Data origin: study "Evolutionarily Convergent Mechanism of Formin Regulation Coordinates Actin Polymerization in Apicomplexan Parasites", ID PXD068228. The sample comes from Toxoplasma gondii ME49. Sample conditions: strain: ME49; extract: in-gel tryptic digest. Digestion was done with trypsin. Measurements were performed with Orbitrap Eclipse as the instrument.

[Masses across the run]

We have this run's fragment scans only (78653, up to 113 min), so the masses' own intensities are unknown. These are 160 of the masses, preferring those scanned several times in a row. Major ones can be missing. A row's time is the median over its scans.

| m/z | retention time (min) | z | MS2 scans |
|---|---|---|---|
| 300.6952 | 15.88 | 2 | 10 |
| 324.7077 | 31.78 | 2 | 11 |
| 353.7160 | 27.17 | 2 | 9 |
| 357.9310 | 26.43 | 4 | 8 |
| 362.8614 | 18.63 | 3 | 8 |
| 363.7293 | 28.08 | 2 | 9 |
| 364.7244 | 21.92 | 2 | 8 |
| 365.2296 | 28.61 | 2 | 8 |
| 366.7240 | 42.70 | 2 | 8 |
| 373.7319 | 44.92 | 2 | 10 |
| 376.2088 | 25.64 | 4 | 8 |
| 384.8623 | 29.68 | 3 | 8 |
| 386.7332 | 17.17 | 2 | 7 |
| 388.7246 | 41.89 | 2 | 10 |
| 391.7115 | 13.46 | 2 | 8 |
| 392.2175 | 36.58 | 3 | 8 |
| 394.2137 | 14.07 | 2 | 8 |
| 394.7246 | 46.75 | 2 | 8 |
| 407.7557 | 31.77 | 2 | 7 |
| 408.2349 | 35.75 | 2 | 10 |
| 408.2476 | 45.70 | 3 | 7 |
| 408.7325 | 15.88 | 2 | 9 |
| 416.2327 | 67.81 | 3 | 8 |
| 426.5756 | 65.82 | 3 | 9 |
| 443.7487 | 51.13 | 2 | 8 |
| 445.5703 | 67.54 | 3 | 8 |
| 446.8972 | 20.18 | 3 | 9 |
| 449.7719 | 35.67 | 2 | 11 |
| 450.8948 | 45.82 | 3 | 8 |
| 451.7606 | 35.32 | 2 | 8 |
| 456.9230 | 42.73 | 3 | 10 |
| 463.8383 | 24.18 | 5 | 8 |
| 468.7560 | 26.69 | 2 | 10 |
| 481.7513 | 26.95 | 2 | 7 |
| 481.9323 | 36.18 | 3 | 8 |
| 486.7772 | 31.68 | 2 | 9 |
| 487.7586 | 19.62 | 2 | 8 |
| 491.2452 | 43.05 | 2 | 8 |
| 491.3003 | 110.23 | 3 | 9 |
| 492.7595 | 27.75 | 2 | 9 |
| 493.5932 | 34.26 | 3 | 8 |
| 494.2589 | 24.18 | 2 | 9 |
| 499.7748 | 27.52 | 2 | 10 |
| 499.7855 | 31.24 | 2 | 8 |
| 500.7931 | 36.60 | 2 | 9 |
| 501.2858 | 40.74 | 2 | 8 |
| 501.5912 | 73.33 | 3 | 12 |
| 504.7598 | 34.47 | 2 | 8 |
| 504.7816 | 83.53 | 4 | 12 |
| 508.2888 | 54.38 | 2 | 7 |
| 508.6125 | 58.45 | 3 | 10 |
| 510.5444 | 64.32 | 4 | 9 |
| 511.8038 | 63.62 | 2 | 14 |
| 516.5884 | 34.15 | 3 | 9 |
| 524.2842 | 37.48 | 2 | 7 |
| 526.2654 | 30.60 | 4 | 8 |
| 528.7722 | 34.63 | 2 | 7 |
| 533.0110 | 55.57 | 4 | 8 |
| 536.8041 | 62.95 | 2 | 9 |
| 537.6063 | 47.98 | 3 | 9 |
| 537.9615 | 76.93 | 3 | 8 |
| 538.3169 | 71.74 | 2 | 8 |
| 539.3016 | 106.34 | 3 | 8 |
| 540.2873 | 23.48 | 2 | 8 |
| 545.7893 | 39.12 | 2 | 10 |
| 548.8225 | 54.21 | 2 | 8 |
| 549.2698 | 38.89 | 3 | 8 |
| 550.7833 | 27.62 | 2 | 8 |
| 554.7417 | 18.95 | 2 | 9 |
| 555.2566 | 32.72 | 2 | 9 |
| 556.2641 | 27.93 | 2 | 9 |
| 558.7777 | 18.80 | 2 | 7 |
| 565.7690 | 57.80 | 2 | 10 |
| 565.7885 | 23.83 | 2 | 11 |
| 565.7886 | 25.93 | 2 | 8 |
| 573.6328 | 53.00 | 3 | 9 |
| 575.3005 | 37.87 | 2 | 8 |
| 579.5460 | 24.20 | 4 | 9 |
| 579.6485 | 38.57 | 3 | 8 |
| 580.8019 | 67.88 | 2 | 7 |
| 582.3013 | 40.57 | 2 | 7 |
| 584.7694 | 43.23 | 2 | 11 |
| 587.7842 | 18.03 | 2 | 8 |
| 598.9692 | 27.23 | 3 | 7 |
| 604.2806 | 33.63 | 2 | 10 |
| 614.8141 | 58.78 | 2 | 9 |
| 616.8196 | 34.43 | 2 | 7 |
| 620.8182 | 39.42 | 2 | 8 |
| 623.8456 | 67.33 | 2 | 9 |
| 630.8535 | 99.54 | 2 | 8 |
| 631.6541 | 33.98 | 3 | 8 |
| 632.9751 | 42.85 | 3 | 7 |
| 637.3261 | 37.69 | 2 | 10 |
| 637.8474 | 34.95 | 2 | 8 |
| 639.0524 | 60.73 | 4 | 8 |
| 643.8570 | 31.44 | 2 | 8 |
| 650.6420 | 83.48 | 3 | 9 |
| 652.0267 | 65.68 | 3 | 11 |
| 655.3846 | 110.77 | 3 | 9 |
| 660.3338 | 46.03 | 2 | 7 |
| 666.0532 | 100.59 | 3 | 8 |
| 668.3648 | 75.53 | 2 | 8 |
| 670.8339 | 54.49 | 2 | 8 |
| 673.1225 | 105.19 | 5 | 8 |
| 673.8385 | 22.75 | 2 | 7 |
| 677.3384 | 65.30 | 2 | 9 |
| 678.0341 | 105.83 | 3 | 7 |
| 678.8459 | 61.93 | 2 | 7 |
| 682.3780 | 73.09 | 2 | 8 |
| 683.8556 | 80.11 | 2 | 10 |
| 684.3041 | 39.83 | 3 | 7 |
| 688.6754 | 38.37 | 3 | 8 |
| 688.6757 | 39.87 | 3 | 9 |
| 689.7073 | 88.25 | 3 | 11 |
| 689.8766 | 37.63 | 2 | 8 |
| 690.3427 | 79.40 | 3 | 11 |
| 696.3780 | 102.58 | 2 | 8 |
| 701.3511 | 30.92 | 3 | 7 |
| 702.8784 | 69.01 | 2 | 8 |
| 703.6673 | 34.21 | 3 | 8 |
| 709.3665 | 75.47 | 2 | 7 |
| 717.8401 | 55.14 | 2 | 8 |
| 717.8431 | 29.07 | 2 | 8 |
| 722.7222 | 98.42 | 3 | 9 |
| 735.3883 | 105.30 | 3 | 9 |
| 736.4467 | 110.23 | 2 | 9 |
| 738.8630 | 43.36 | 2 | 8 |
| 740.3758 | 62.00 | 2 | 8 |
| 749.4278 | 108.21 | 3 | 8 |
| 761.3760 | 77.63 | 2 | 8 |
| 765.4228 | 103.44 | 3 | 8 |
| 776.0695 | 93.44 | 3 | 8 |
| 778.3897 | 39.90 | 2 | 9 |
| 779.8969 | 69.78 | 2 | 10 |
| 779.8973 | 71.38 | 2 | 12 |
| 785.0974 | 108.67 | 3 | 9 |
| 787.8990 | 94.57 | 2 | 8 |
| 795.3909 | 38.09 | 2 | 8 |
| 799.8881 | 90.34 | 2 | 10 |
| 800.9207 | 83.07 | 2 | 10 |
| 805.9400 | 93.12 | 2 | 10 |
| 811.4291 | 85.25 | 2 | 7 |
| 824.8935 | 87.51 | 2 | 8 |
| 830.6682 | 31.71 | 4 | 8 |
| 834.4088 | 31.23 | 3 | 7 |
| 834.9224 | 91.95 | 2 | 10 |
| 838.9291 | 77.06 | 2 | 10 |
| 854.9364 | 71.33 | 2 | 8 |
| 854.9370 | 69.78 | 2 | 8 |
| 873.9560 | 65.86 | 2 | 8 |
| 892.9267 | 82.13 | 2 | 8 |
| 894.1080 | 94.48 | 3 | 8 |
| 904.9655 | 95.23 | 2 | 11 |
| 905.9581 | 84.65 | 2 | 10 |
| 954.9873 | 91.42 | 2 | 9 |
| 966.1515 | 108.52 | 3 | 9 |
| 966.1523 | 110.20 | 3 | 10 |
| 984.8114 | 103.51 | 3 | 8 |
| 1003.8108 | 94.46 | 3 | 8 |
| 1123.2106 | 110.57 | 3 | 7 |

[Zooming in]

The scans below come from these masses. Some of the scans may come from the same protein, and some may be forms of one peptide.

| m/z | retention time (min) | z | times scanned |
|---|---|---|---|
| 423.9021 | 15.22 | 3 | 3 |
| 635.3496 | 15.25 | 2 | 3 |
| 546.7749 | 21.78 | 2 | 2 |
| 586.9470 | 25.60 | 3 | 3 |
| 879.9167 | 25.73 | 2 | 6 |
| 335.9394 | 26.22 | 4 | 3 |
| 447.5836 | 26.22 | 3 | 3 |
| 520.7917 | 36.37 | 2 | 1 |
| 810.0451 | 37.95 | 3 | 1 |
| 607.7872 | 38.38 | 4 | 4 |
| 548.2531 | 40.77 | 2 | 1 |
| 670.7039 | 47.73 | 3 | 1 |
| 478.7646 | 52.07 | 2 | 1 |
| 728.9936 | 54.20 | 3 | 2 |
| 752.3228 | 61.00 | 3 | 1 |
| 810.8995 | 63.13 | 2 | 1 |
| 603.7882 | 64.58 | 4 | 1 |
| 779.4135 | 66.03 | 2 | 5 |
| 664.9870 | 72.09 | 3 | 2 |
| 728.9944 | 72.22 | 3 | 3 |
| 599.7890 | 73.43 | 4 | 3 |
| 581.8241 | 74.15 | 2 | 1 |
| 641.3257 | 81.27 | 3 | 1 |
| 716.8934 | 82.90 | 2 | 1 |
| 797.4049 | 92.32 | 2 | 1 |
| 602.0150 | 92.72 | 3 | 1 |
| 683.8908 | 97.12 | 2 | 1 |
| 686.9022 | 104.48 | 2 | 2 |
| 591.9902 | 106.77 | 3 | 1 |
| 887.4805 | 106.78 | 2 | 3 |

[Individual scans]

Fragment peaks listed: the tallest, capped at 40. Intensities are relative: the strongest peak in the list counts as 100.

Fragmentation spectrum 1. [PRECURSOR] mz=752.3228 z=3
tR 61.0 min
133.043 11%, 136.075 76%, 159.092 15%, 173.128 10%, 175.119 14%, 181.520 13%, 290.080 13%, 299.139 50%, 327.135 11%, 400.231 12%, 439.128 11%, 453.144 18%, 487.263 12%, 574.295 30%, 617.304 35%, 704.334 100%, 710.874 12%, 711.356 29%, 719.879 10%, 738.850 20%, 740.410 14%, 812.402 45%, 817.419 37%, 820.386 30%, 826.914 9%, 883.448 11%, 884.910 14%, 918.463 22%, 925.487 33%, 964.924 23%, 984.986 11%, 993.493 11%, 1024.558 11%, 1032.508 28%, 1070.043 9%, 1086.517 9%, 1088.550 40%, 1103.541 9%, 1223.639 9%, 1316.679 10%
Interpreted peaks: [(175.119, "y1"), (400.231, "y4"), (487.263, "y5"), (574.295, "y6"), (711.356, "y7"), (812.402, "y8"), (925.487, "y9"), (1088.550, "y10"), (738.850, "y13^2"), (820.386, "y14^2"), (884.910, "y15^2"), (964.924, "y16^2"), (327.135, "b2"), (299.139, "a2"), (290.080, "C(cam)E internal"), (439.128, "YC(cam)D internal"), (453.144, "YC(cam)E internal"), (133.043, "C(cam) immonium"), (136.075, "Y immonium")]
Proposed peptide: YYC(cam)EYC(cam)DIYLTHSSPAGR
How sure: near certain
From: U1 zinc finger protein (TGME49_306380, A0A125YKU2)

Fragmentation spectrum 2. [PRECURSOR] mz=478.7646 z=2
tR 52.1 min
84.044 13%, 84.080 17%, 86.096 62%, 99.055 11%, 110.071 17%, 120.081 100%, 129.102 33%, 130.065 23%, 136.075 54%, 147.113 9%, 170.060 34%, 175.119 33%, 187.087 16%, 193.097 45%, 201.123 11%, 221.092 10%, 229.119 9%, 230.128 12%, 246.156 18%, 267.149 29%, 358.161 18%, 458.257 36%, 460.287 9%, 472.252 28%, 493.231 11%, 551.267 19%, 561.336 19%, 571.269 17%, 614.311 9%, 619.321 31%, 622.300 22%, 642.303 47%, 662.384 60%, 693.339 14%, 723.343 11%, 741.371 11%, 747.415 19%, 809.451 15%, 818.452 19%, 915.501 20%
Interpreted peaks: [(175.119, "y1"), (460.287, "y4"), (561.336, "y5"), (662.384, "y6"), (809.451, "y7"), (267.149, "a2"), (86.096, "L/I immonium"), (120.081, "F immonium")]
Proposed peptide: FFTTATLR
How sure: near certain
From: Leucine rich repeat-containing protein (TGME49_222660, S8GJQ0)

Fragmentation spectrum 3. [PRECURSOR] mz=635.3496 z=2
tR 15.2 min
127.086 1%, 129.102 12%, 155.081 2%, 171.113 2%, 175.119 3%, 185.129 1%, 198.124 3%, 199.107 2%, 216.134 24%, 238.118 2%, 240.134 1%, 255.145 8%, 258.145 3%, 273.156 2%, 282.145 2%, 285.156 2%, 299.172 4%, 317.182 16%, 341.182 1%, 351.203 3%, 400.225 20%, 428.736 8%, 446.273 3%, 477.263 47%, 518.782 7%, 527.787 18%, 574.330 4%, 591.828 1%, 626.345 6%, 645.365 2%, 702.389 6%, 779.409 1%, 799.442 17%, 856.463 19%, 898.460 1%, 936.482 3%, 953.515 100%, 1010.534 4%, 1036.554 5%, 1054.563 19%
Interpreted peaks: [(175.119, "y1"), (446.273, "y4"), (574.330, "y5"), (645.365, "y6"), (702.389, "y7"), (799.442, "y8"), (400.225, "y8^2"), (856.463, "y9"), (428.736, "y9^2"), (953.515, "y10"), (477.263, "y10^2"), (1054.563, "y11"), (527.787, "y11^2"), (591.828, "y12^2"), (216.134, "b2"), (317.182, "b3"), (936.482, "y10-17"), (1036.554, "y11-18"), (518.782, "y11-18^2"), (198.124, "b2-18"), (199.107, "b2-17"), (299.172, "b3-18"), (626.345, "precursor-18^2"), (127.086, "PG-28 internal"), (155.081, "PG internal"), (185.129, "AL internal")]
Proposed peptide: SKTPGPGAQSALR
How sure: near certain
From: Ribosomal protein RPS14 (RPS14, A0A125YXW1)

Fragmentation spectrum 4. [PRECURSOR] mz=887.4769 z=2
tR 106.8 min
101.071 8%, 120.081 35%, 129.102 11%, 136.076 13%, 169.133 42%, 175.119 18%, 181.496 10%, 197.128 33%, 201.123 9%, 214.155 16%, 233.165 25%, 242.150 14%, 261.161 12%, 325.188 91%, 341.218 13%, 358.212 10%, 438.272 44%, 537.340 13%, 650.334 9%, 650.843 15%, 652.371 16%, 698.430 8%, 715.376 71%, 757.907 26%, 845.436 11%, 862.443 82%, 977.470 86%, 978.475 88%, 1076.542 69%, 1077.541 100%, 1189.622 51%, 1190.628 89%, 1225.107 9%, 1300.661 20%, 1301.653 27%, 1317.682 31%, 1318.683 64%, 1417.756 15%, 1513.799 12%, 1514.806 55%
Interpreted peaks: [(175.119, "y1"), (715.376, "y6"), (862.443, "y7"), (977.470, "y8"), (1076.542, "y9"), (1189.622, "y10"), (1317.682, "y11"), (1513.799, "y13"), (261.161, "b2"), (358.212, "b3"), (698.430, "b6"), (1300.661, "y11-17"), (650.334, "y11-18^2"), (233.165, "a2"), (169.133, "PV-28 internal"), (197.128, "PV internal"), (214.155, "QL-28 internal"), (242.150, "QL internal"), (325.188, "PVQ internal"), (341.218, "VQL internal"), (438.272, "LPVQ internal"), (537.340, "PVQLV internal"), (652.371, "PVQLVD internal"), (101.071, "Q immonium"), (120.081, "F immonium"), (978.475, "y8 iso1"), (1301.653, "y11-17 iso1")]
Proposed peptide: FLPVQLVDFPSELNR
How sure: near certain
From: Hemimethylated DNA binding domain-containing protein (TGME49_210778, S8GS10)

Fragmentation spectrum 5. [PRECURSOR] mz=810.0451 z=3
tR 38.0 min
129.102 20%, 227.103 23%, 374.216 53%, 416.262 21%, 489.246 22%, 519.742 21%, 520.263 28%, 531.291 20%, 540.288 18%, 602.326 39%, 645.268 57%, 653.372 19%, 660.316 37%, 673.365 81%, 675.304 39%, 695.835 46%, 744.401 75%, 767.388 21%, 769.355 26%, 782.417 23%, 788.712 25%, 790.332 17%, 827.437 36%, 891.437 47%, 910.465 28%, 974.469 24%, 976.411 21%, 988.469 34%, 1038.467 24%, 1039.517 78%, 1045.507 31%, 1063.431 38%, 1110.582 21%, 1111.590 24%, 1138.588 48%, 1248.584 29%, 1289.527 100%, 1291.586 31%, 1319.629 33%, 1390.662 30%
Interpreted peaks: [(416.262, "y4"), (531.291, "y5"), (602.326, "y6"), (673.365, "y7"), (744.401, "y8"), (891.437, "y9"), (1038.467, "y10"), (519.742, "y10^2"), (988.469, "b9"), (1248.584, "b11"), (1319.629, "b12"), (660.316, "b12^2"), (1390.662, "b13"), (695.835, "b13^2"), (769.355, "b14^2"), (827.437, "y9-64"), (974.469, "y10-64"), (1045.507, "y11-64"), (788.712, "precursor-64^3")]
Proposed peptide: VKADRDESSPYAAM(ox)M(ox)AAADVAAR
How sure: very likely
From: Ribosomal protein RPS14 (RPS14, A0A125YXW1)
Probable second peptide in the scan: SRQPALEQEVPESGEDGEDARQ, charge 3, m/z 809.71; its peaks: y3 374.216, y4 489.246, b5 540.288, b6 653.372, y6 675.304, b7 782.417, y7 790.332, b9 1039.517, y10 1063.431, b10 1138.588, y12 1289.527

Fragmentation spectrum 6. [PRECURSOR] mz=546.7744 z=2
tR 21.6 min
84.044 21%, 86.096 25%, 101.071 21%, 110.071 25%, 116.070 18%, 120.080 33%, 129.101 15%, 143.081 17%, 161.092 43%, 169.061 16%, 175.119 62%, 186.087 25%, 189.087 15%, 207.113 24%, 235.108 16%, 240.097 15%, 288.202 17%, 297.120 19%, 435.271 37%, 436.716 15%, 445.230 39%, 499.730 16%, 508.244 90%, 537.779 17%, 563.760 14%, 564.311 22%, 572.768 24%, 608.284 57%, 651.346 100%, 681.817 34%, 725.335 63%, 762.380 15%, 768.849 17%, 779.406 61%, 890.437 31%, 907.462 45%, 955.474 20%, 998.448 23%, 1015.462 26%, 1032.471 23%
Interpreted peaks: [(175.119, "y1"), (288.202, "y2"), (435.271, "y3"), (564.311, "y4"), (651.346, "y5"), (779.406, "y6"), (907.462, "y7"), (186.087, "b2"), (762.380, "y6-17"), (890.437, "y7-17"), (445.230, "y7-18^2"), (169.061, "b2-17"), (297.120, "b3-17"), (84.044, "E-18 immonium"), (86.096, "L/I immonium"), (101.071, "Q immonium"), (120.080, "F immonium")]
Proposed peptide: ANQQSEFIR
How sure: near certain
From: Leucine rich repeat-containing protein (TGME49_222660, S8GJQ0)

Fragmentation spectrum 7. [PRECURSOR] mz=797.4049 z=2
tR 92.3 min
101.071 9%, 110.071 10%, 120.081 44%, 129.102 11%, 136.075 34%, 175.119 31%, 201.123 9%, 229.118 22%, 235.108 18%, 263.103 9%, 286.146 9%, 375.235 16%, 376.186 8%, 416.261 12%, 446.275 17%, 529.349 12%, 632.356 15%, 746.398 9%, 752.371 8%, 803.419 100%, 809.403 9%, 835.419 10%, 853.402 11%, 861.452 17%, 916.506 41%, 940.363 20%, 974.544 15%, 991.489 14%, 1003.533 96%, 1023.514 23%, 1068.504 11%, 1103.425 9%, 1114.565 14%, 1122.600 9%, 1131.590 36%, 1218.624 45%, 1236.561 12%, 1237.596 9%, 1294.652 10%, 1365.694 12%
Interpreted peaks: [(175.119, "y1"), (375.235, "y3"), (446.275, "y4"), (632.356, "y5"), (746.398, "y6"), (803.419, "y7"), (916.506, "y8"), (1003.533, "y9"), (1131.590, "y10"), (1218.624, "y11"), (1365.694, "y12"), (229.118, "b2"), (376.186, "b3"), (1114.565, "y10-17"), (201.123, "a2"), (235.108, "FS internal"), (263.103, "DF internal"), (101.071, "Q immonium"), (120.081, "F immonium")]
Proposed peptide: IDFSQSLGNWASIR
How sure: near certain
From: Hemimethylated DNA binding domain-containing protein (TGME49_210778, S8GS10)

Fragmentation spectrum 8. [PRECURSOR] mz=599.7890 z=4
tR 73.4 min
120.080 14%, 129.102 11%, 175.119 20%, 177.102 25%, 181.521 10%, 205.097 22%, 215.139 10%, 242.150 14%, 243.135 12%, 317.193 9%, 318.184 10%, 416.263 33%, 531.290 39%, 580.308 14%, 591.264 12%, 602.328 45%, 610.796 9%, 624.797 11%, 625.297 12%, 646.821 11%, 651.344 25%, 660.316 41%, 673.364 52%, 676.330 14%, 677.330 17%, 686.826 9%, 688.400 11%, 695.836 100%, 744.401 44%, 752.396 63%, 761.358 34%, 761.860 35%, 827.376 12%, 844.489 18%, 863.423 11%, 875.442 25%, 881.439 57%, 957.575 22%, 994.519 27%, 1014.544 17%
Against scan 5, the neutral mass is about 31.99 Da lighter. The peaks in common include scan 5's b12^2, b13^2, y4, y5, y6, y7 and y8.
Interpreted peaks: [(175.119, "y1"), (317.193, "y3"), (416.263, "y4"), (531.290, "y5"), (602.328, "y6"), (673.364, "y7"), (744.401, "y8"), (875.442, "y9"), (624.797, "b11^2"), (660.316, "b12^2"), (695.836, "b13^2"), (761.358, "b14^2"), (686.826, "b13-18^2"), (242.150, "VAA internal"), (625.297, "b11^2 iso1"), (761.860, "b14^2 iso1")]
Proposed peptide: VKADRDESSPYAAMMAAADVAAR
How sure: near certain
From: Ribosomal protein RPS14 (RPS14, A0A125YXW1)
Probable second peptide in the scan: GFLETAELYR, charge 2, m/z 599.81; its peaks: b2 205.097, b3 318.184, y4 580.308, y5 651.344, y6 752.396, y7 881.439, y8 994.519

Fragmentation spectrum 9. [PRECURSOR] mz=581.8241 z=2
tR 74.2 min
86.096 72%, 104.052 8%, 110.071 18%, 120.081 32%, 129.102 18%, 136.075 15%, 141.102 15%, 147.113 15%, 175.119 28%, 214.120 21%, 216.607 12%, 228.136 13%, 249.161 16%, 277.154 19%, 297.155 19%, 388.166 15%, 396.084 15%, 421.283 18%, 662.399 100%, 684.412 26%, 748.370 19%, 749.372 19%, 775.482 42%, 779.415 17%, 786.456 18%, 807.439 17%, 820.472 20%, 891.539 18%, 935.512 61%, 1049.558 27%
Interpreted peaks: [(175.119, "y1"), (662.399, "y6"), (775.482, "y7"), (935.512, "y8"), (1049.558, "y9"), (228.136, "b2"), (388.166, "b3"), (86.096, "L/I immonium"), (120.081, "F immonium")]
Proposed peptide: INC(cam)LGVAFIR
How sure: near certain
From: Uncharacterized protein (TGME49_311890, A0A125YWZ8)

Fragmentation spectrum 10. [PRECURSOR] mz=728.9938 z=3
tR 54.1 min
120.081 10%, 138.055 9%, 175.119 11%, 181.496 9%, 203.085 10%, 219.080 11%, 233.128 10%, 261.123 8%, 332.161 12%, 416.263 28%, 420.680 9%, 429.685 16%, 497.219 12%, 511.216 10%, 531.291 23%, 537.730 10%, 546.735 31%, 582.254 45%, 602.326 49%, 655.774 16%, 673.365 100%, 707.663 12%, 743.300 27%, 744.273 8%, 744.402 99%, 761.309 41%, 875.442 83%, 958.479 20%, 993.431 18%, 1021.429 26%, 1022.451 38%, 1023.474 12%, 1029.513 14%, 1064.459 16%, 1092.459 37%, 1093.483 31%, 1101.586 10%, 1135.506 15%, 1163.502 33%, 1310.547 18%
Relative to scan 5, the neutral mass is about 243.15 Da lighter. Shared peaks include that scan's y4, y5, y6, y7 and y8.
Interpreted peaks: [(175.119, "y1"), (416.263, "y4"), (531.291, "y5"), (602.326, "y6"), (673.365, "y7"), (744.402, "y8"), (875.442, "y9"), (761.309, "b7"), (429.685, "b8^2"), (1021.429, "b9"), (511.216, "b9^2"), (1092.459, "b10"), (546.735, "b10^2"), (1163.502, "b11"), (582.254, "b11^2"), (1310.547, "b12"), (655.774, "b12^2"), (958.479, "y10-64"), (1029.513, "y11-64"), (743.300, "b7-18"), (420.680, "b8-18^2"), (537.730, "b10-18^2"), (993.431, "a9"), (1135.506, "a11"), (707.663, "precursor-64^3"), (203.085, "MA internal"), (219.080, "AM(ox) internal"), (233.128, "PY-28 internal"), (261.123, "PY internal"), (332.161, "PYA internal")]
Proposed peptide: ADRDESSPYAAM(ox)MAAADVAAR
How sure: near certain
From: Ribosomal protein RPS14 (RPS14, A0A125YXW1)

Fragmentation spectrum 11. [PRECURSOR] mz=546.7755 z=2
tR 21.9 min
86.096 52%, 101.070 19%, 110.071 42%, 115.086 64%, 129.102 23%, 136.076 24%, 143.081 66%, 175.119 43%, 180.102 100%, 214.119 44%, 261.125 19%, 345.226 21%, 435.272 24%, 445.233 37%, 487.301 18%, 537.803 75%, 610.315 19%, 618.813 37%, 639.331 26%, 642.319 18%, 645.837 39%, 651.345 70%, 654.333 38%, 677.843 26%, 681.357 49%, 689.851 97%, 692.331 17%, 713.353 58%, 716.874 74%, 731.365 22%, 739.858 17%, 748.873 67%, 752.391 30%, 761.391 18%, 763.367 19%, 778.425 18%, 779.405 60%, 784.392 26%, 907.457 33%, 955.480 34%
The same precursor as scan 6 and at about the same time. The peaks in common include scan 6's y1, y3, y5, y6 and y7.
Interpreted peaks: [(175.119, "y1"), (435.272, "y3"), (651.345, "y5"), (779.405, "y6"), (907.457, "y7"), (761.391, "y6-18"), (445.233, "y7-18^2"), (86.096, "L/I immonium"), (101.070, "Q immonium")]
Proposed peptide: ANQQSEFIR
How sure: near certain
From: Leucine rich repeat-containing protein (TGME49_222660, S8GJQ0)

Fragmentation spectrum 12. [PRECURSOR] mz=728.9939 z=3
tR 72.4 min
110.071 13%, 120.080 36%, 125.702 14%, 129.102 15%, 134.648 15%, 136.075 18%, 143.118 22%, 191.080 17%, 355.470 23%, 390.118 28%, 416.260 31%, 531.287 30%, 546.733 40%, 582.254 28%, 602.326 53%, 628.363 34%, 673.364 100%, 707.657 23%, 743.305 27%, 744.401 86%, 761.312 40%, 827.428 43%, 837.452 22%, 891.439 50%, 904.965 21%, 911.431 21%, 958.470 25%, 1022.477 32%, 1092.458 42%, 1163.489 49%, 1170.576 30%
The same precursor as scan 10, but 18 min later. A modification may sit on another residue here, which would move the fragments between the two sites. Recurring here: that scan's b10^2, b11, b11^2, y4, y5, y6, y7 and y8.
Interpreted peaks: [(416.260, "y4"), (531.287, "y5"), (602.326, "y6"), (673.364, "y7"), (744.401, "y8"), (891.439, "y9"), (1022.477, "y10"), (761.312, "b7"), (1092.458, "b10"), (546.733, "b10^2"), (1163.489, "b11"), (582.254, "b11^2"), (743.305, "b7-18"), (707.657, "precursor-64^3"), (136.075, "Y immonium")]
Proposed peptide: ADRDESSPYAAMM(ox)AAADVAAR
How sure: very likely
From: Ribosomal protein RPS14 (RPS14, A0A125YXW1)

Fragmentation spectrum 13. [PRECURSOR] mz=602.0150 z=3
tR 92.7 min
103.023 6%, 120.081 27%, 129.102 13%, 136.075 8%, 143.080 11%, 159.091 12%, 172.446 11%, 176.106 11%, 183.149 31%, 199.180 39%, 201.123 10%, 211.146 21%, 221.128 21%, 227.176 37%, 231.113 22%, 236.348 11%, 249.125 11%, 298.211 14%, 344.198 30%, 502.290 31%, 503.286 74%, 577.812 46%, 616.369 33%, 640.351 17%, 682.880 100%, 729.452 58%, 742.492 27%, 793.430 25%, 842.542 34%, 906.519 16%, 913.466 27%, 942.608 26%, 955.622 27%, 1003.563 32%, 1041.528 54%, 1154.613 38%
Interpreted peaks: [(503.286, "y5"), (640.351, "y6"), (913.466, "y8"), (1041.528, "y9"), (1154.613, "y10"), (577.812, "y10^2"), (682.880, "y12^2"), (227.176, "b2"), (298.211, "b3"), (199.180, "a2"), (143.080, "AA internal"), (183.149, "PI-28 internal"), (201.123, "IS internal"), (211.146, "PI internal")]
Proposed peptide: LLAAAPIIQC(cam)LHAISGR
How sure: near certain
From: Leucine rich repeat-containing protein (TGME49_222660, S8GJQ0)

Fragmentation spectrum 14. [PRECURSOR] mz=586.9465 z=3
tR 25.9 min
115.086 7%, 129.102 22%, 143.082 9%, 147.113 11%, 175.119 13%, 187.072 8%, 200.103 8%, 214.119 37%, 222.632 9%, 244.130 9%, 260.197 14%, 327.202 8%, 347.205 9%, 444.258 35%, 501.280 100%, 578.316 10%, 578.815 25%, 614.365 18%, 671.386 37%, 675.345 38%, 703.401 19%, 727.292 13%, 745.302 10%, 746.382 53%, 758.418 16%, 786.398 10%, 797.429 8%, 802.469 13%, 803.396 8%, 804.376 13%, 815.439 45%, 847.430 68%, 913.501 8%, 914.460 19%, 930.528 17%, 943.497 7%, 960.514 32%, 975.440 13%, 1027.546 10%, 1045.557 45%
Interpreted peaks: [(175.119, "y1"), (347.205, "y3"), (444.258, "y4"), (222.632, "y4^2"), (501.280, "y5"), (614.365, "y6"), (671.386, "y7"), (758.418, "y8"), (815.439, "y9"), (943.497, "y10"), (143.082, "b2"), (244.130, "b3"), (745.302, "b8"), (214.119, "y4-17^2"), (797.429, "y9-18"), (727.292, "b8-18"), (115.086, "a2"), (187.072, "GE internal"), (200.103, "AQ internal")]
Proposed peptide: AATGEEGEAQGSGLGPATR
How sure: near certain
From: Ribosomal protein RPS14 (RPS14, A0A125YXW1)
Probable second peptide in the scan: VNLTASPASSAR, charge 2, m/z 587.31; its peaks: b3 327.202, y7 675.345, y8 746.382, y9 847.430, y10 960.514

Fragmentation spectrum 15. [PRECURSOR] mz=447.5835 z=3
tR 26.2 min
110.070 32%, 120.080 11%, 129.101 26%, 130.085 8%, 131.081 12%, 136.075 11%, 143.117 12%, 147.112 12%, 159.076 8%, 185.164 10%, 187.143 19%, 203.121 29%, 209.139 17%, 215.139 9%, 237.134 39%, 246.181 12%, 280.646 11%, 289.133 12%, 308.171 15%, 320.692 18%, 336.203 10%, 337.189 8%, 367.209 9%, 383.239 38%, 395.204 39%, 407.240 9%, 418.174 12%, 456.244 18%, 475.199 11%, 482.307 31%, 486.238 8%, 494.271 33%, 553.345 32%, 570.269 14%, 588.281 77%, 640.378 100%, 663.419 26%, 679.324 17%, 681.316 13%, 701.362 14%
Interpreted peaks: [(147.112, "y1"), (246.181, "y2"), (383.239, "y3"), (482.307, "y4"), (553.345, "y5"), (640.378, "y6"), (320.692, "y6^2"), (289.133, "b2"), (418.174, "b3"), (588.281, "b5"), (701.362, "b6"), (129.101, "y1-18"), (130.085, "y1-17"), (570.269, "b5-18"), (131.081, "SA-28 internal"), (159.076, "SA internal"), (209.139, "VH-28 internal"), (237.134, "VH internal"), (308.171, "AVH internal"), (336.203, "VHV internal"), (395.204, "SAVH internal"), (407.240, "AVHV internal"), (110.070, "H immonium")]
Proposed peptide: C(cam)KELGISAVHVK
How sure: near certain
From: Ribosomal protein RPS14 (RPS14, A0A125YXW1)

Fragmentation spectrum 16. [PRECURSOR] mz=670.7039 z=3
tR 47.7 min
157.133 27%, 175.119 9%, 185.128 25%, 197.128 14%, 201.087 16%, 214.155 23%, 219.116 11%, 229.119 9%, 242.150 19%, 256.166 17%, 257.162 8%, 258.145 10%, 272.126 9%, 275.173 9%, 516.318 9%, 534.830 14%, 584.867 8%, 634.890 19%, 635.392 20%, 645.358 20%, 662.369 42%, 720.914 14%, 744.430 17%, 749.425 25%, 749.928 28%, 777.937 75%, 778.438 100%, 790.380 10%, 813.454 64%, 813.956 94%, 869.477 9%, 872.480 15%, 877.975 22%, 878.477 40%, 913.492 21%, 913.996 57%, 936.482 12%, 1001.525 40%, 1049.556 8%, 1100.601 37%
Interpreted peaks: [(175.119, "y1"), (534.830, "y10^2"), (634.890, "y12^2"), (720.914, "y14^2"), (749.425, "y15^2"), (777.937, "y16^2"), (813.454, "y17^2"), (877.975, "y18^2"), (913.492, "y19^2"), (185.128, "b2"), (256.166, "b3"), (157.133, "a2"), (242.150, "VAA internal"), (272.126, "AEA internal"), (635.392, "y12^2 iso1"), (749.928, "y15^2 iso1"), (778.438, "y16^2 iso1"), (813.956, "y17^2 iso1"), (878.477, "y18^2 iso1")]
Proposed peptide: ALAEAGGGDTVANVTPK(me3)VAAR
How sure: long shot
From: Leucine rich repeat-containing protein (TGME49_222660, S8GJQ0), if the peptide is right

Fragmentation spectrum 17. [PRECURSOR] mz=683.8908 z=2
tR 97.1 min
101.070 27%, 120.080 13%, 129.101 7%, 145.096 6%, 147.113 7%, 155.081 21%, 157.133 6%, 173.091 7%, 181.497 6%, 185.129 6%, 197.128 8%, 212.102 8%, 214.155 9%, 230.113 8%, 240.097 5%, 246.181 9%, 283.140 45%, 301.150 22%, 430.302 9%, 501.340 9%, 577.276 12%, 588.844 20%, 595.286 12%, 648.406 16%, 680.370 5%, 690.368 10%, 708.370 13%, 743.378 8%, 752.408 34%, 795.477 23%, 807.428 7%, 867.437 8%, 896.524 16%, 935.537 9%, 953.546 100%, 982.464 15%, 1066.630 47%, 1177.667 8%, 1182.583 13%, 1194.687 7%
Interpreted peaks: [(147.113, "y1"), (246.181, "y2"), (430.302, "y4"), (501.340, "y5"), (648.406, "y6"), (795.477, "y7"), (896.524, "y8"), (953.546, "y9"), (1066.630, "y10"), (1194.687, "y11"), (173.091, "b2"), (301.150, "b3"), (129.101, "y1-18"), (935.537, "y9-18"), (1177.667, "y11-17"), (588.844, "y11-18^2"), (155.081, "b2-18"), (283.140, "b3-18"), (145.096, "a2"), (157.133, "AI-28 internal"), (185.129, "AI internal"), (212.102, "TQ-18 internal"), (230.113, "TQ internal"), (101.070, "Q immonium"), (120.080, "F immonium")]
Proposed peptide: ATQIGTFFAAIVK
How sure: near certain
From: Leucine rich repeat-containing protein (TGME49_222660, S8GJQ0)

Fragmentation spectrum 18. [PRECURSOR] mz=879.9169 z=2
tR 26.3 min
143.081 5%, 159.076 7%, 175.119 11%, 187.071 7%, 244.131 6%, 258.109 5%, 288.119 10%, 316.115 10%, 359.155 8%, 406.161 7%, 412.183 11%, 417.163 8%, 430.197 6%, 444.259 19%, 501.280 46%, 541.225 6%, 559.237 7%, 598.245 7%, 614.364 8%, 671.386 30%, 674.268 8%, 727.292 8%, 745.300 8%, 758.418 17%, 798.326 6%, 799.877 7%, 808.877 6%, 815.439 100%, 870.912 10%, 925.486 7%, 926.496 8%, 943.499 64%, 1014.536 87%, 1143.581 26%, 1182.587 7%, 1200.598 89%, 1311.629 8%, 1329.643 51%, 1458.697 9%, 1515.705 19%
The same neutral mass as scan 14, at another charge and at about the same time. Recurring here: that scan's y1, y4, y5, y6, y7, y8, y9 and y10.
Interpreted peaks: [(175.119, "y1"), (444.259, "y4"), (501.280, "y5"), (614.364, "y6"), (671.386, "y7"), (758.418, "y8"), (815.439, "y9"), (943.499, "y10"), (1014.536, "y11"), (1143.581, "y12"), (1200.598, "y13"), (1329.643, "y14"), (1458.697, "y15"), (1515.705, "y16"), (808.877, "y17^2"), (143.081, "b2"), (244.131, "b3"), (430.197, "b5"), (559.237, "b6"), (745.300, "b8"), (925.486, "y10-18"), (1182.587, "y13-18"), (1311.629, "y14-18"), (799.877, "y17-18^2"), (412.183, "b5-18"), (541.225, "b6-18"), (598.245, "b7-18"), (727.292, "b8-18"), (798.326, "b9-18"), (870.912, "precursor-18^2"), (159.076, "TG internal"), (187.071, "GE internal"), (258.109, "GEA internal"), (288.119, "TGE internal"), (316.115, "GEE internal"), (359.155, "ATGE internal"), (417.163, "TGEE internal"), (926.496, "y10-18 iso1")]
Proposed peptide: AATGEEGEAQGSGLGPATR
How sure: near certain
From: Ribosomal protein RPS14 (RPS14, A0A125YXW1)

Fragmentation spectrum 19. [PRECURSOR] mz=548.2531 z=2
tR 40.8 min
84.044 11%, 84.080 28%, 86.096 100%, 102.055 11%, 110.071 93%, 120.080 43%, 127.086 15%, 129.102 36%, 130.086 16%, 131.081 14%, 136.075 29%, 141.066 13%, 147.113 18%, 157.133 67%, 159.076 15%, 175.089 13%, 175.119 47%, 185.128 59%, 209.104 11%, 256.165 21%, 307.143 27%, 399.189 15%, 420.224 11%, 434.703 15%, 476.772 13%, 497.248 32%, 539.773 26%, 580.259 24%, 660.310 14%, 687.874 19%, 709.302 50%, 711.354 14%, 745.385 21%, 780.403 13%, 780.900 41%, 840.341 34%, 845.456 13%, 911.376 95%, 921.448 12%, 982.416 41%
Interpreted peaks: [(147.113, "y1"), (307.143, "y2"), (420.224, "y3"), (580.259, "y4"), (709.302, "y5"), (840.341, "y6"), (911.376, "y7"), (982.416, "y8"), (185.128, "b2"), (256.165, "b3"), (129.102, "y1-18"), (130.086, "y1-17"), (157.133, "a2"), (84.044, "E-18 immonium"), (84.080, "K-17 immonium"), (86.096, "L/I immonium"), (102.055, "E immonium")]
Proposed peptide: LAAMEC(cam)LC(cam)K
How sure: near certain
From: Leucine rich repeat-containing protein (TGME49_222660, S8GJQ0)

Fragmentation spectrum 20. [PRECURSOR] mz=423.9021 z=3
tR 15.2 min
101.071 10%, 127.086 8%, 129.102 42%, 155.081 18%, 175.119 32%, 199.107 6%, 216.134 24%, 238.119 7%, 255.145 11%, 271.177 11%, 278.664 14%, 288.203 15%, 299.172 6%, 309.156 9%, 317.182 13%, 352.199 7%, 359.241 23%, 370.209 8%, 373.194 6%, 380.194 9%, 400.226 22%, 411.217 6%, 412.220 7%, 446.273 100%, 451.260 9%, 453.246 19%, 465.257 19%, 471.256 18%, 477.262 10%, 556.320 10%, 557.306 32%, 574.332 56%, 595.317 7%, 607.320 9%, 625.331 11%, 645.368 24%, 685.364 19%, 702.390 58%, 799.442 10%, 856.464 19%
The same neutral mass as scan 3, in a different charge state and at about the same time. Shared peaks include scan 3's y4, y5, y6, y7, y8, y8^2, y9 and y10^2.
Interpreted peaks: [(175.119, "y1"), (288.203, "y2"), (359.241, "y3"), (446.273, "y4"), (574.332, "y5"), (645.368, "y6"), (702.390, "y7"), (799.442, "y8"), (400.226, "y8^2"), (856.464, "y9"), (477.262, "y10^2"), (216.134, "b2"), (317.182, "b3"), (471.256, "b5"), (625.331, "b7"), (271.177, "y2-17"), (556.320, "y5-18"), (557.306, "y5-17"), (278.664, "y5-18^2"), (685.364, "y7-17"), (199.107, "b2-17"), (299.172, "b3-18"), (453.246, "b5-18"), (607.320, "b7-18"), (127.086, "PG-28 internal"), (155.081, "PG internal"), (309.156, "PGPG internal"), (380.194, "PGPGA internal"), (101.071, "Q immonium")]
Proposed peptide: SKTPGPGAQSALR
How sure: near certain
From: Ribosomal protein RPS14 (RPS14, A0A125YXW1)

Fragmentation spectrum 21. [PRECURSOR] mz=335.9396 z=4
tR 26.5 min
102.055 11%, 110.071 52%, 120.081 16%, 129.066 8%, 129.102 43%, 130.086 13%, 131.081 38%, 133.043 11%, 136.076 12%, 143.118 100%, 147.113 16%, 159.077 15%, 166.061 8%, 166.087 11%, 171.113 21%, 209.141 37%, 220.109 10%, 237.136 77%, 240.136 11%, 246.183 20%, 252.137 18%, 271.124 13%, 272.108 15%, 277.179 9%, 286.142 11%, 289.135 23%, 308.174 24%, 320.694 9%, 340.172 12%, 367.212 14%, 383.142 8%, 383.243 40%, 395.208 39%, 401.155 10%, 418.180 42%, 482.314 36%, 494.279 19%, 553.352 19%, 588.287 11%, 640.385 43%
The same neutral mass as scan 15, at another charge and at about the same time. The peaks in common include that scan's b5, y1, y2, y3, y4, y5, y6 and y6^2.
Interpreted peaks: [(147.113, "y1"), (246.183, "y2"), (383.243, "y3"), (482.314, "y4"), (553.352, "y5"), (277.179, "y5^2"), (640.385, "y6"), (320.694, "y6^2"), (289.135, "b2"), (418.180, "b3"), (588.287, "b5"), (129.102, "y1-18"), (130.086, "y1-17"), (271.124, "b2-18"), (272.108, "b2-17"), (401.155, "b3-17"), (133.043, "a1"), (131.081, "SA-28 internal"), (143.118, "LG-28 internal"), (159.077, "SA internal"), (171.113, "LG internal"), (209.141, "VH-28 internal"), (237.136, "VH internal"), (308.174, "AVH internal"), (395.208, "SAVH internal"), (102.055, "E immonium"), (110.071, "H immonium")]
Proposed peptide: C(cam)KELGISAVHVK
How sure: near certain
From: Ribosomal protein RPS14 (RPS14, A0A125YXW1)

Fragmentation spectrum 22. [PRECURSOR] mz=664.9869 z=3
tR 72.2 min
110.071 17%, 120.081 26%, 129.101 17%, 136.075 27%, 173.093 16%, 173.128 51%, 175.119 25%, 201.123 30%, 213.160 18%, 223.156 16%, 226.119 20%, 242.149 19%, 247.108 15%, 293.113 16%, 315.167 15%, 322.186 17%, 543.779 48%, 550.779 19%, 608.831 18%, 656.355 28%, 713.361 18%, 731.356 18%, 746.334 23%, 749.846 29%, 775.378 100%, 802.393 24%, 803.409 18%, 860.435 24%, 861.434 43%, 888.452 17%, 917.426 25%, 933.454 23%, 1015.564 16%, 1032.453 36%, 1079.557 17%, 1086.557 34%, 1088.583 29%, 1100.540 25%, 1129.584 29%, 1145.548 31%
Interpreted peaks: [(175.119, "y1"), (322.186, "y2"), (731.356, "y6"), (802.393, "y7"), (917.426, "y8"), (1032.453, "y9"), (1145.548, "y10"), (315.167, "b3"), (713.361, "y6-18"), (110.071, "H immonium"), (120.081, "F immonium"), (136.075, "Y immonium")]
Proposed peptide: NSIQYELLDDANTGHFR
How sure: near certain
From: Leucine rich repeat-containing protein (TGME49_222660, S8GJQ0)

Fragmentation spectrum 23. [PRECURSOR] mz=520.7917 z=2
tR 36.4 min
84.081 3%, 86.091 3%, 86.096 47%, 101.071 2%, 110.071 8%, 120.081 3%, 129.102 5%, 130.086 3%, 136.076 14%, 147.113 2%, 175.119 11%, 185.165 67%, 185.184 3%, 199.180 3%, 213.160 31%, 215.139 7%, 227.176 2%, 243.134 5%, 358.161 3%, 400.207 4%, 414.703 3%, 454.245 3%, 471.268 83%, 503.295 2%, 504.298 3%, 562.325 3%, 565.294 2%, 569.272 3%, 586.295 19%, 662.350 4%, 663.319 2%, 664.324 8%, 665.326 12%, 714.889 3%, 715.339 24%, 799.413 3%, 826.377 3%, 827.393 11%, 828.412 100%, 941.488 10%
Interpreted peaks: [(175.119, "y1"), (471.268, "y4"), (586.295, "y5"), (715.339, "y6"), (213.160, "b2"), (454.245, "y4-17"), (569.272, "y5-17"), (185.165, "a2"), (199.180, "IL-28 internal"), (215.139, "LE-28 internal"), (227.176, "IL internal"), (243.134, "LE internal"), (358.161, "LED internal"), (86.096, "L/I immonium"), (101.071, "Q immonium")]
Proposed peptide: VILEDPAQR
How sure: near certain
From: Leucine rich repeat-containing protein (TGME49_222660, S8GJQ0)

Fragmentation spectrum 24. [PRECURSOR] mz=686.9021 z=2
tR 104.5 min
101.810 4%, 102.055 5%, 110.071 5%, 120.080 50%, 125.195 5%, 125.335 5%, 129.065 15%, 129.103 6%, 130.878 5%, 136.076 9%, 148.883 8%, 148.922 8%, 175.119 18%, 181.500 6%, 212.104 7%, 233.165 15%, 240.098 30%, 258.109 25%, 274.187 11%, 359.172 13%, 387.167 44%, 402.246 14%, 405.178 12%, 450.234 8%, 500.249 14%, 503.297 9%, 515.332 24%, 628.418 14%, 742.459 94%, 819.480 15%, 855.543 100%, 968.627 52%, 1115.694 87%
Interpreted peaks: [(175.119, "y1"), (274.187, "y2"), (402.246, "y3"), (515.332, "y4"), (628.418, "y5"), (742.459, "y6"), (855.543, "y7"), (968.627, "y8"), (1115.694, "y9"), (258.109, "b2"), (405.178, "b3"), (240.098, "b2-18"), (387.167, "b3-18"), (500.249, "b4-18"), (102.055, "a1"), (120.080, "F immonium")]
Proposed peptide: EQFLLNLLQVR
How sure: near certain
From: Leucine rich repeat-containing protein (TGME49_222660, S8GJQ0)

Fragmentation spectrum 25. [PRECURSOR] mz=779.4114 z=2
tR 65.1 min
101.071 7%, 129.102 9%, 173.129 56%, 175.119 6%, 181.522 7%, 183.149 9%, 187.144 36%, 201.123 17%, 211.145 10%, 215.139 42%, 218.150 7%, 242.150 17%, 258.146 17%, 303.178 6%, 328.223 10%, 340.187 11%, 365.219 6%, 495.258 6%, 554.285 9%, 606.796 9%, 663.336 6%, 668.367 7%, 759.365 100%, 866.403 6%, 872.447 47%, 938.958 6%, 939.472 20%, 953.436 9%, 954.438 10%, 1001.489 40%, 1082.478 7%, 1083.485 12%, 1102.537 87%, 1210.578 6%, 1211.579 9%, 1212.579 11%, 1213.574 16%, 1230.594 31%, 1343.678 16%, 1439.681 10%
Interpreted peaks: [(175.119, "y1"), (303.178, "y3"), (759.365, "y7"), (872.447, "y8"), (1001.489, "y9"), (1102.537, "y10"), (1230.594, "y11"), (1343.678, "y12"), (215.139, "b2"), (328.223, "b3"), (1212.579, "y11-18"), (1213.574, "y11-17"), (606.796, "y11-18^2"), (663.336, "y12-18^2"), (668.367, "b6-18"), (187.144, "a2"), (183.149, "LP-28 internal"), (211.145, "LP internal"), (242.150, "LQ internal"), (340.187, "ELP internal"), (101.071, "Q immonium")]
Proposed peptide: TLLQTELPTEEAGR
How sure: near certain
From: Leucine rich repeat-containing protein (TGME49_222660, S8GJQ0)

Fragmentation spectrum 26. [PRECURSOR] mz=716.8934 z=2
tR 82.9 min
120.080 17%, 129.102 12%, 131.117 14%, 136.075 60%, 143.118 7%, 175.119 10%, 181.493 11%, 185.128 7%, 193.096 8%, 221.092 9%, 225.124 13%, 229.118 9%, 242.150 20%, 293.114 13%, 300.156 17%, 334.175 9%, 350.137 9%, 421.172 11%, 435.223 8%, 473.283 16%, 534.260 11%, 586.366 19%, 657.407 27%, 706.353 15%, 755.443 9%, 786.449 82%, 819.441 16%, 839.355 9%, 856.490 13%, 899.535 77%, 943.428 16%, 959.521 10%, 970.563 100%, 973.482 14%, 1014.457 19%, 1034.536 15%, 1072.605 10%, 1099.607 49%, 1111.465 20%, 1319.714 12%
Interpreted peaks: [(175.119, "y1"), (473.283, "y4"), (586.366, "y5"), (657.407, "y6"), (786.449, "y7"), (899.535, "y8"), (970.563, "y9"), (1099.607, "y10"), (1319.714, "y12"), (334.175, "b3"), (534.260, "b5"), (143.118, "a2"), (185.128, "AL internal"), (193.096, "GY-28 internal"), (221.092, "GY internal"), (242.150, "LQ internal"), (293.114, "YE internal"), (350.137, "GYE internal"), (421.172, "GYEA internal"), (136.075, "Y immonium")]
Proposed peptide: LGYEALEALQVAR
How sure: near certain
From: Leucine rich repeat-containing protein (TGME49_222660, S8GJQ0)

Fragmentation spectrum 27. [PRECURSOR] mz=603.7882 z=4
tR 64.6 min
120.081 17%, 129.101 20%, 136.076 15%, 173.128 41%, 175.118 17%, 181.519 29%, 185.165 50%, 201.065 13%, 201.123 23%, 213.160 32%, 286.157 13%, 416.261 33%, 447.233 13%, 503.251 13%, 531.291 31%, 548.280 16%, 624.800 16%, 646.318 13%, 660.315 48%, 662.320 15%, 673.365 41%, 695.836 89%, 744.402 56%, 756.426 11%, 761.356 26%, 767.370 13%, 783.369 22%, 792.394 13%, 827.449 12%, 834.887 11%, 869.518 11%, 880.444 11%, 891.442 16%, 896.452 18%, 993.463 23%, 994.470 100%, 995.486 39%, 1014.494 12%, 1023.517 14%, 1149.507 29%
Relative to scan 5, the neutral mass is about 15.99 Da lighter. Recurring here: scan 5's b12^2, b13^2, y4, y5, y7, y8 and y9. Moved by the same mass, divided by the ion's charge: that scan's b14^2 to 761.356.
Interpreted peaks: [(175.118, "y1"), (416.261, "y4"), (531.291, "y5"), (673.365, "y7"), (744.402, "y8"), (891.442, "y9"), (624.800, "b11^2"), (660.315, "b12^2"), (695.836, "b13^2"), (761.356, "b14^2"), (136.076, "Y immonium")]
Proposed peptide: VKADRDESSPYAAMM(ox)AAADVAAR
How sure: very likely
From: Ribosomal protein RPS14 (RPS14, A0A125YXW1)

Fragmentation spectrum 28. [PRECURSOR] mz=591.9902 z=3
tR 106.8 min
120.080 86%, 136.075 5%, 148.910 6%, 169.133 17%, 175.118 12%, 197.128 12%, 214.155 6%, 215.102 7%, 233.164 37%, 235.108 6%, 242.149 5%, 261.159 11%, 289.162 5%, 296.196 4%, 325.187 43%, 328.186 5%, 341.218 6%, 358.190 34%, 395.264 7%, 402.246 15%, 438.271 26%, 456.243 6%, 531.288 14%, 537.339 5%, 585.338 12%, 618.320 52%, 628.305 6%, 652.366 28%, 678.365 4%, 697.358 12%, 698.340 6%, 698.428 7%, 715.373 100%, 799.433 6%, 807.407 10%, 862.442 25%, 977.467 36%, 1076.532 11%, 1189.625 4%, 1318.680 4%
Same neutral mass as scan 4, in a different charge state and at about the same time. Shared peaks include that scan's b2, b6, y1, y6, y7, y8, y9 and y10.
Interpreted peaks: [(175.118, "y1"), (289.162, "y2"), (402.246, "y3"), (531.288, "y4"), (618.320, "y5"), (715.373, "y6"), (358.190, "y6^2"), (862.442, "y7"), (977.467, "y8"), (1076.532, "y9"), (1189.625, "y10"), (261.159, "b2"), (585.338, "b5"), (698.428, "b6"), (697.358, "y6-18"), (698.340, "y6-17"), (233.164, "a2"), (169.133, "PV-28 internal"), (197.128, "PV internal"), (214.155, "QL-28 internal"), (215.102, "VD internal"), (242.149, "QL internal"), (325.187, "PVQ internal"), (328.186, "LVD internal"), (341.218, "VQL internal"), (438.271, "LPVQ internal"), (456.243, "QLVD internal"), (537.339, "PVQLV internal"), (652.366, "PVQLVD internal"), (120.080, "F immonium")]
Proposed peptide: FLPVQLVDFPSELNR
How sure: near certain
From: Hemimethylated DNA binding domain-containing protein (TGME49_210778, S8GS10)

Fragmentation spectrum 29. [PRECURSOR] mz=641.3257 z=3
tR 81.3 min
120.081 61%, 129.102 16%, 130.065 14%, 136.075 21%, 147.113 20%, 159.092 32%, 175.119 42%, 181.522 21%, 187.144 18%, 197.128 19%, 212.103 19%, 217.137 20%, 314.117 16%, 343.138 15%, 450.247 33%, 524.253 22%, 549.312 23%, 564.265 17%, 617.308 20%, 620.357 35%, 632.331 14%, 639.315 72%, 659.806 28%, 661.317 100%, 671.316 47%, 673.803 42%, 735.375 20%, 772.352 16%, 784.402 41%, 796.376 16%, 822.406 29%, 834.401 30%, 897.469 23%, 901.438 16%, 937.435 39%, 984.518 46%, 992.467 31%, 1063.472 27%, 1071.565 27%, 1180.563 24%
Interpreted peaks: [(175.119, "y1"), (450.247, "y3"), (549.312, "y4"), (620.357, "y5"), (735.375, "y6"), (822.406, "y7"), (937.435, "y8"), (524.253, "y9-18^2"), (120.081, "F immonium")]
Proposed peptide: VSSSGLLAAAQDSDAVFQR
How sure: very likely
From: Leucine rich repeat-containing protein (TGME49_222660, S8GJQ0)

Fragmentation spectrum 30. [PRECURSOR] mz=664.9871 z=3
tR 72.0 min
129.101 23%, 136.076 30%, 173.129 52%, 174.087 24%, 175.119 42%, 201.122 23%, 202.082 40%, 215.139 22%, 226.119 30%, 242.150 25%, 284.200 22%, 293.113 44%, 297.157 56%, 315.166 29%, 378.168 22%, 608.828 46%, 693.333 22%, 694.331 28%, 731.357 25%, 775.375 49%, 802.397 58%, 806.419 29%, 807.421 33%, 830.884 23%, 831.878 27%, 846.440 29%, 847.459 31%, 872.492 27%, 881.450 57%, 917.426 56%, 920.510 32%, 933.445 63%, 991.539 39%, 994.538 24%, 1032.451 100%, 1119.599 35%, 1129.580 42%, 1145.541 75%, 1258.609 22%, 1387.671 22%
The same precursor as scan 22 and at about the same time. The peaks in common include that scan's b3, y1, y6, y7, y8, y9 and y10.
Interpreted peaks: [(175.119, "y1"), (731.357, "y6"), (802.397, "y7"), (917.426, "y8"), (1032.451, "y9"), (1145.541, "y10"), (1258.609, "y11"), (1387.671, "y12"), (694.331, "y12^2"), (202.082, "b2"), (315.166, "b3"), (830.884, "y14-18^2"), (297.157, "b3-18"), (174.087, "a2"), (173.129, "SI-28 internal"), (201.122, "SI internal"), (242.150, "IQ internal"), (293.113, "YE internal"), (136.076, "Y immonium")]
Proposed peptide: NSIQYELLDDANTGHFR
How sure: near certain
From: Leucine rich repeat-containing protein (TGME49_222660, S8GJQ0)

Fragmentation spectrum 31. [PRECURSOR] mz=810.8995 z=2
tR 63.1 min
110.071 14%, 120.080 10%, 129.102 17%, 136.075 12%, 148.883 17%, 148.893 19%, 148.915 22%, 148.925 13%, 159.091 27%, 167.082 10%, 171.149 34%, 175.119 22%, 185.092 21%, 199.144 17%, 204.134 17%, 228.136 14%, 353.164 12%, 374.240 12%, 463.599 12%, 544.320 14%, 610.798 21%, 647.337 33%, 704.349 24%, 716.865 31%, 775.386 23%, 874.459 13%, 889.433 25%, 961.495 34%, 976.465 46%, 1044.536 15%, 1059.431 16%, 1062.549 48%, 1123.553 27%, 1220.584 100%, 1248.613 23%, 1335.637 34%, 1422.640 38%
Interpreted peaks: [(175.119, "y1"), (544.320, "y5"), (704.349, "y6"), (775.386, "y7"), (889.433, "y8"), (976.465, "y9"), (1220.584, "y11"), (610.798, "y11^2"), (1422.640, "y13"), (199.144, "b2"), (171.149, "a2"), (120.080, "F immonium")]
Proposed peptide: VVSDPFSNAC(cam)GQLAR
How sure: very likely
From: Leucine rich repeat-containing protein (TGME49_222660, S8GJQ0)

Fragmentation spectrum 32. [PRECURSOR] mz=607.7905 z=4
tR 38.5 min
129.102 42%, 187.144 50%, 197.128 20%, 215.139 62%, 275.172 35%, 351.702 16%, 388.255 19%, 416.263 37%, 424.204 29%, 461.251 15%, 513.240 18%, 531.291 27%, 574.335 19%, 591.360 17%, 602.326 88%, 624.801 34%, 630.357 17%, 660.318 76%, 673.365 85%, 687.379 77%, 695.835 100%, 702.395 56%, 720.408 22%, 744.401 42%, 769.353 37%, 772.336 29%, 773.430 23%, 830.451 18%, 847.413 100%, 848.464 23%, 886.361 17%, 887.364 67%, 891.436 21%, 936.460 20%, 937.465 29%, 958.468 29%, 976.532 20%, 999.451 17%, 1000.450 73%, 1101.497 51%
Same neutral mass as scan 5, in a different charge state. Recurring here: that scan's b13^2, b14^2, y4, y5, y6, y7, y8 and y9.
Interpreted peaks: [(416.263, "y4"), (531.291, "y5"), (602.326, "y6"), (673.365, "y7"), (744.401, "y8"), (891.436, "y9"), (624.801, "b11^2"), (660.318, "b12^2"), (695.835, "b13^2"), (769.353, "b14^2"), (513.240, "b14^3"), (999.451, "y19-17^2")]
Proposed peptide: VKADRDESSPYAAM(ox)M(ox)AAADVAAR
How sure: very likely
From: Ribosomal protein RPS14 (RPS14, A0A125YXW1)
Probable second peptide in the scan: EIVHIQAGQC(cam)GNQIGAK, charge 3, m/z 608.31; its peaks: y3 275.172, y4 388.255, y6 630.357, y7 687.379, b6 720.408, y8 847.413, b8 848.464

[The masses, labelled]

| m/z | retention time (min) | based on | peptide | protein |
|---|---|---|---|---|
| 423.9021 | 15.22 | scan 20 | SKTPGPGAQSALR | RPS14 |
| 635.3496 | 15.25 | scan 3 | SKTPGPGAQSALR | RPS14 |
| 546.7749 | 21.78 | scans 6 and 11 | ANQQSEFIR | Leucine rich repeat-containing protein (S8GJQ0) |
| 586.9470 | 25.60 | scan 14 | AATGEEGEAQGSGLGPATR | RPS14 |
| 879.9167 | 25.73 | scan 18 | AATGEEGEAQGSGLGPATR | RPS14 |
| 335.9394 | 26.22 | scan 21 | C(cam)KELGISAVHVK | RPS14 |
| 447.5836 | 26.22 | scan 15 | C(cam)KELGISAVHVK | RPS14 |
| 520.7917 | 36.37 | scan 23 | VILEDPAQR | Leucine rich repeat-containing protein (S8GJQ0) |
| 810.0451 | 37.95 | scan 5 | VKADRDESSPYAAM(ox)M(ox)AAADVAAR | RPS14 |
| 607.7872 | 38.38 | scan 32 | VKADRDESSPYAAM(ox)M(ox)AAADVAAR | RPS14 |
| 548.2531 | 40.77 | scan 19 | LAAMEC(cam)LC(cam)K | Leucine rich repeat-containing protein (S8GJQ0) |
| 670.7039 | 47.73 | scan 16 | ALAEAGGGDTVANVTPK(me3)VAAR (only a guess) | Leucine rich repeat-containing protein (S8GJQ0), if the peptide is right |
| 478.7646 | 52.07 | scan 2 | FFTTATLR | Leucine rich repeat-containing protein (S8GJQ0) |
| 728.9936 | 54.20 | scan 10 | ADRDESSPYAAM(ox)MAAADVAAR | RPS14 |
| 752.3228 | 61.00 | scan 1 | YYC(cam)EYC(cam)DIYLTHSSPAGR | U1 zinc finger protein (A0A125YKU2) |
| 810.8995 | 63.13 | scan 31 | VVSDPFSNAC(cam)GQLAR | Leucine rich repeat-containing protein (S8GJQ0) |
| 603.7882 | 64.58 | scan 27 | VKADRDESSPYAAMM(ox)AAADVAAR | RPS14 |
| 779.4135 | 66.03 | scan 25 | TLLQTELPTEEAGR | Leucine rich repeat-containing protein (S8GJQ0) |
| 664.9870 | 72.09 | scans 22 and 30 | NSIQYELLDDANTGHFR | Leucine rich repeat-containing protein (S8GJQ0) |
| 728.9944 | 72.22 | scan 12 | ADRDESSPYAAMM(ox)AAADVAAR | RPS14 |
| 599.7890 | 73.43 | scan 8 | VKADRDESSPYAAMMAAADVAAR | RPS14 |
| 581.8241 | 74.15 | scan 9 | INC(cam)LGVAFIR | Uncharacterized protein (A0A125YWZ8) |
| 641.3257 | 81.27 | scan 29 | VSSSGLLAAAQDSDAVFQR | Leucine rich repeat-containing protein (S8GJQ0) |
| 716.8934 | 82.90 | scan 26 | LGYEALEALQVAR | Leucine rich repeat-containing protein (S8GJQ0) |
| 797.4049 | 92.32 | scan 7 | IDFSQSLGNWASIR | Hemimethylated DNA binding domain-containing protein (S8GS10) |
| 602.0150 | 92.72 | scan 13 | LLAAAPIIQC(cam)LHAISGR | Leucine rich repeat-containing protein (S8GJQ0) |
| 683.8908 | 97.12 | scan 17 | ATQIGTFFAAIVK | Leucine rich repeat-containing protein (S8GJQ0) |
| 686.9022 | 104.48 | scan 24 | EQFLLNLLQVR | Leucine rich repeat-containing protein (S8GJQ0) |
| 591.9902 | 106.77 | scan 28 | FLPVQLVDFPSELNR | Hemimethylated DNA binding domain-containing protein (S8GS10) |
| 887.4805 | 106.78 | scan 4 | FLPVQLVDFPSELNR | Hemimethylated DNA binding domain-containing protein (S8GS10) |

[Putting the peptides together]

- Scans 2, 6, 11, 13, 17, 19, 22, 23, 24, 25, 26, 29, 30 and 31: 12 peptides of Leucine rich repeat-containing protein (TGME49_222660, S8GJQ0). These scans cover residues 132-150, 398-411, 524-532, 628-638, 644-652, 695-709, 768-780, 886-894, 1213-1220, 1275-1287, 1296-1312 and 1437-1453 of its 1705 residues. Scan 16 may belong here too.
- Scans 3, 5, 8, 10, 12, 14, 15, 18, 20, 21, 27 and 32: 5 peptides of Ribosomal protein RPS14 (RPS14, A0A125YXW1). These scans cover residues 9-27, 67-101 and 110-122 of its 156 residues.
- Scans 4, 7 and 28: 2 peptides of Hemimethylated DNA binding domain-containing protein (TGME49_210778, S8GS10). These scans cover residues 42-55 and 338-352 of its 609 residues.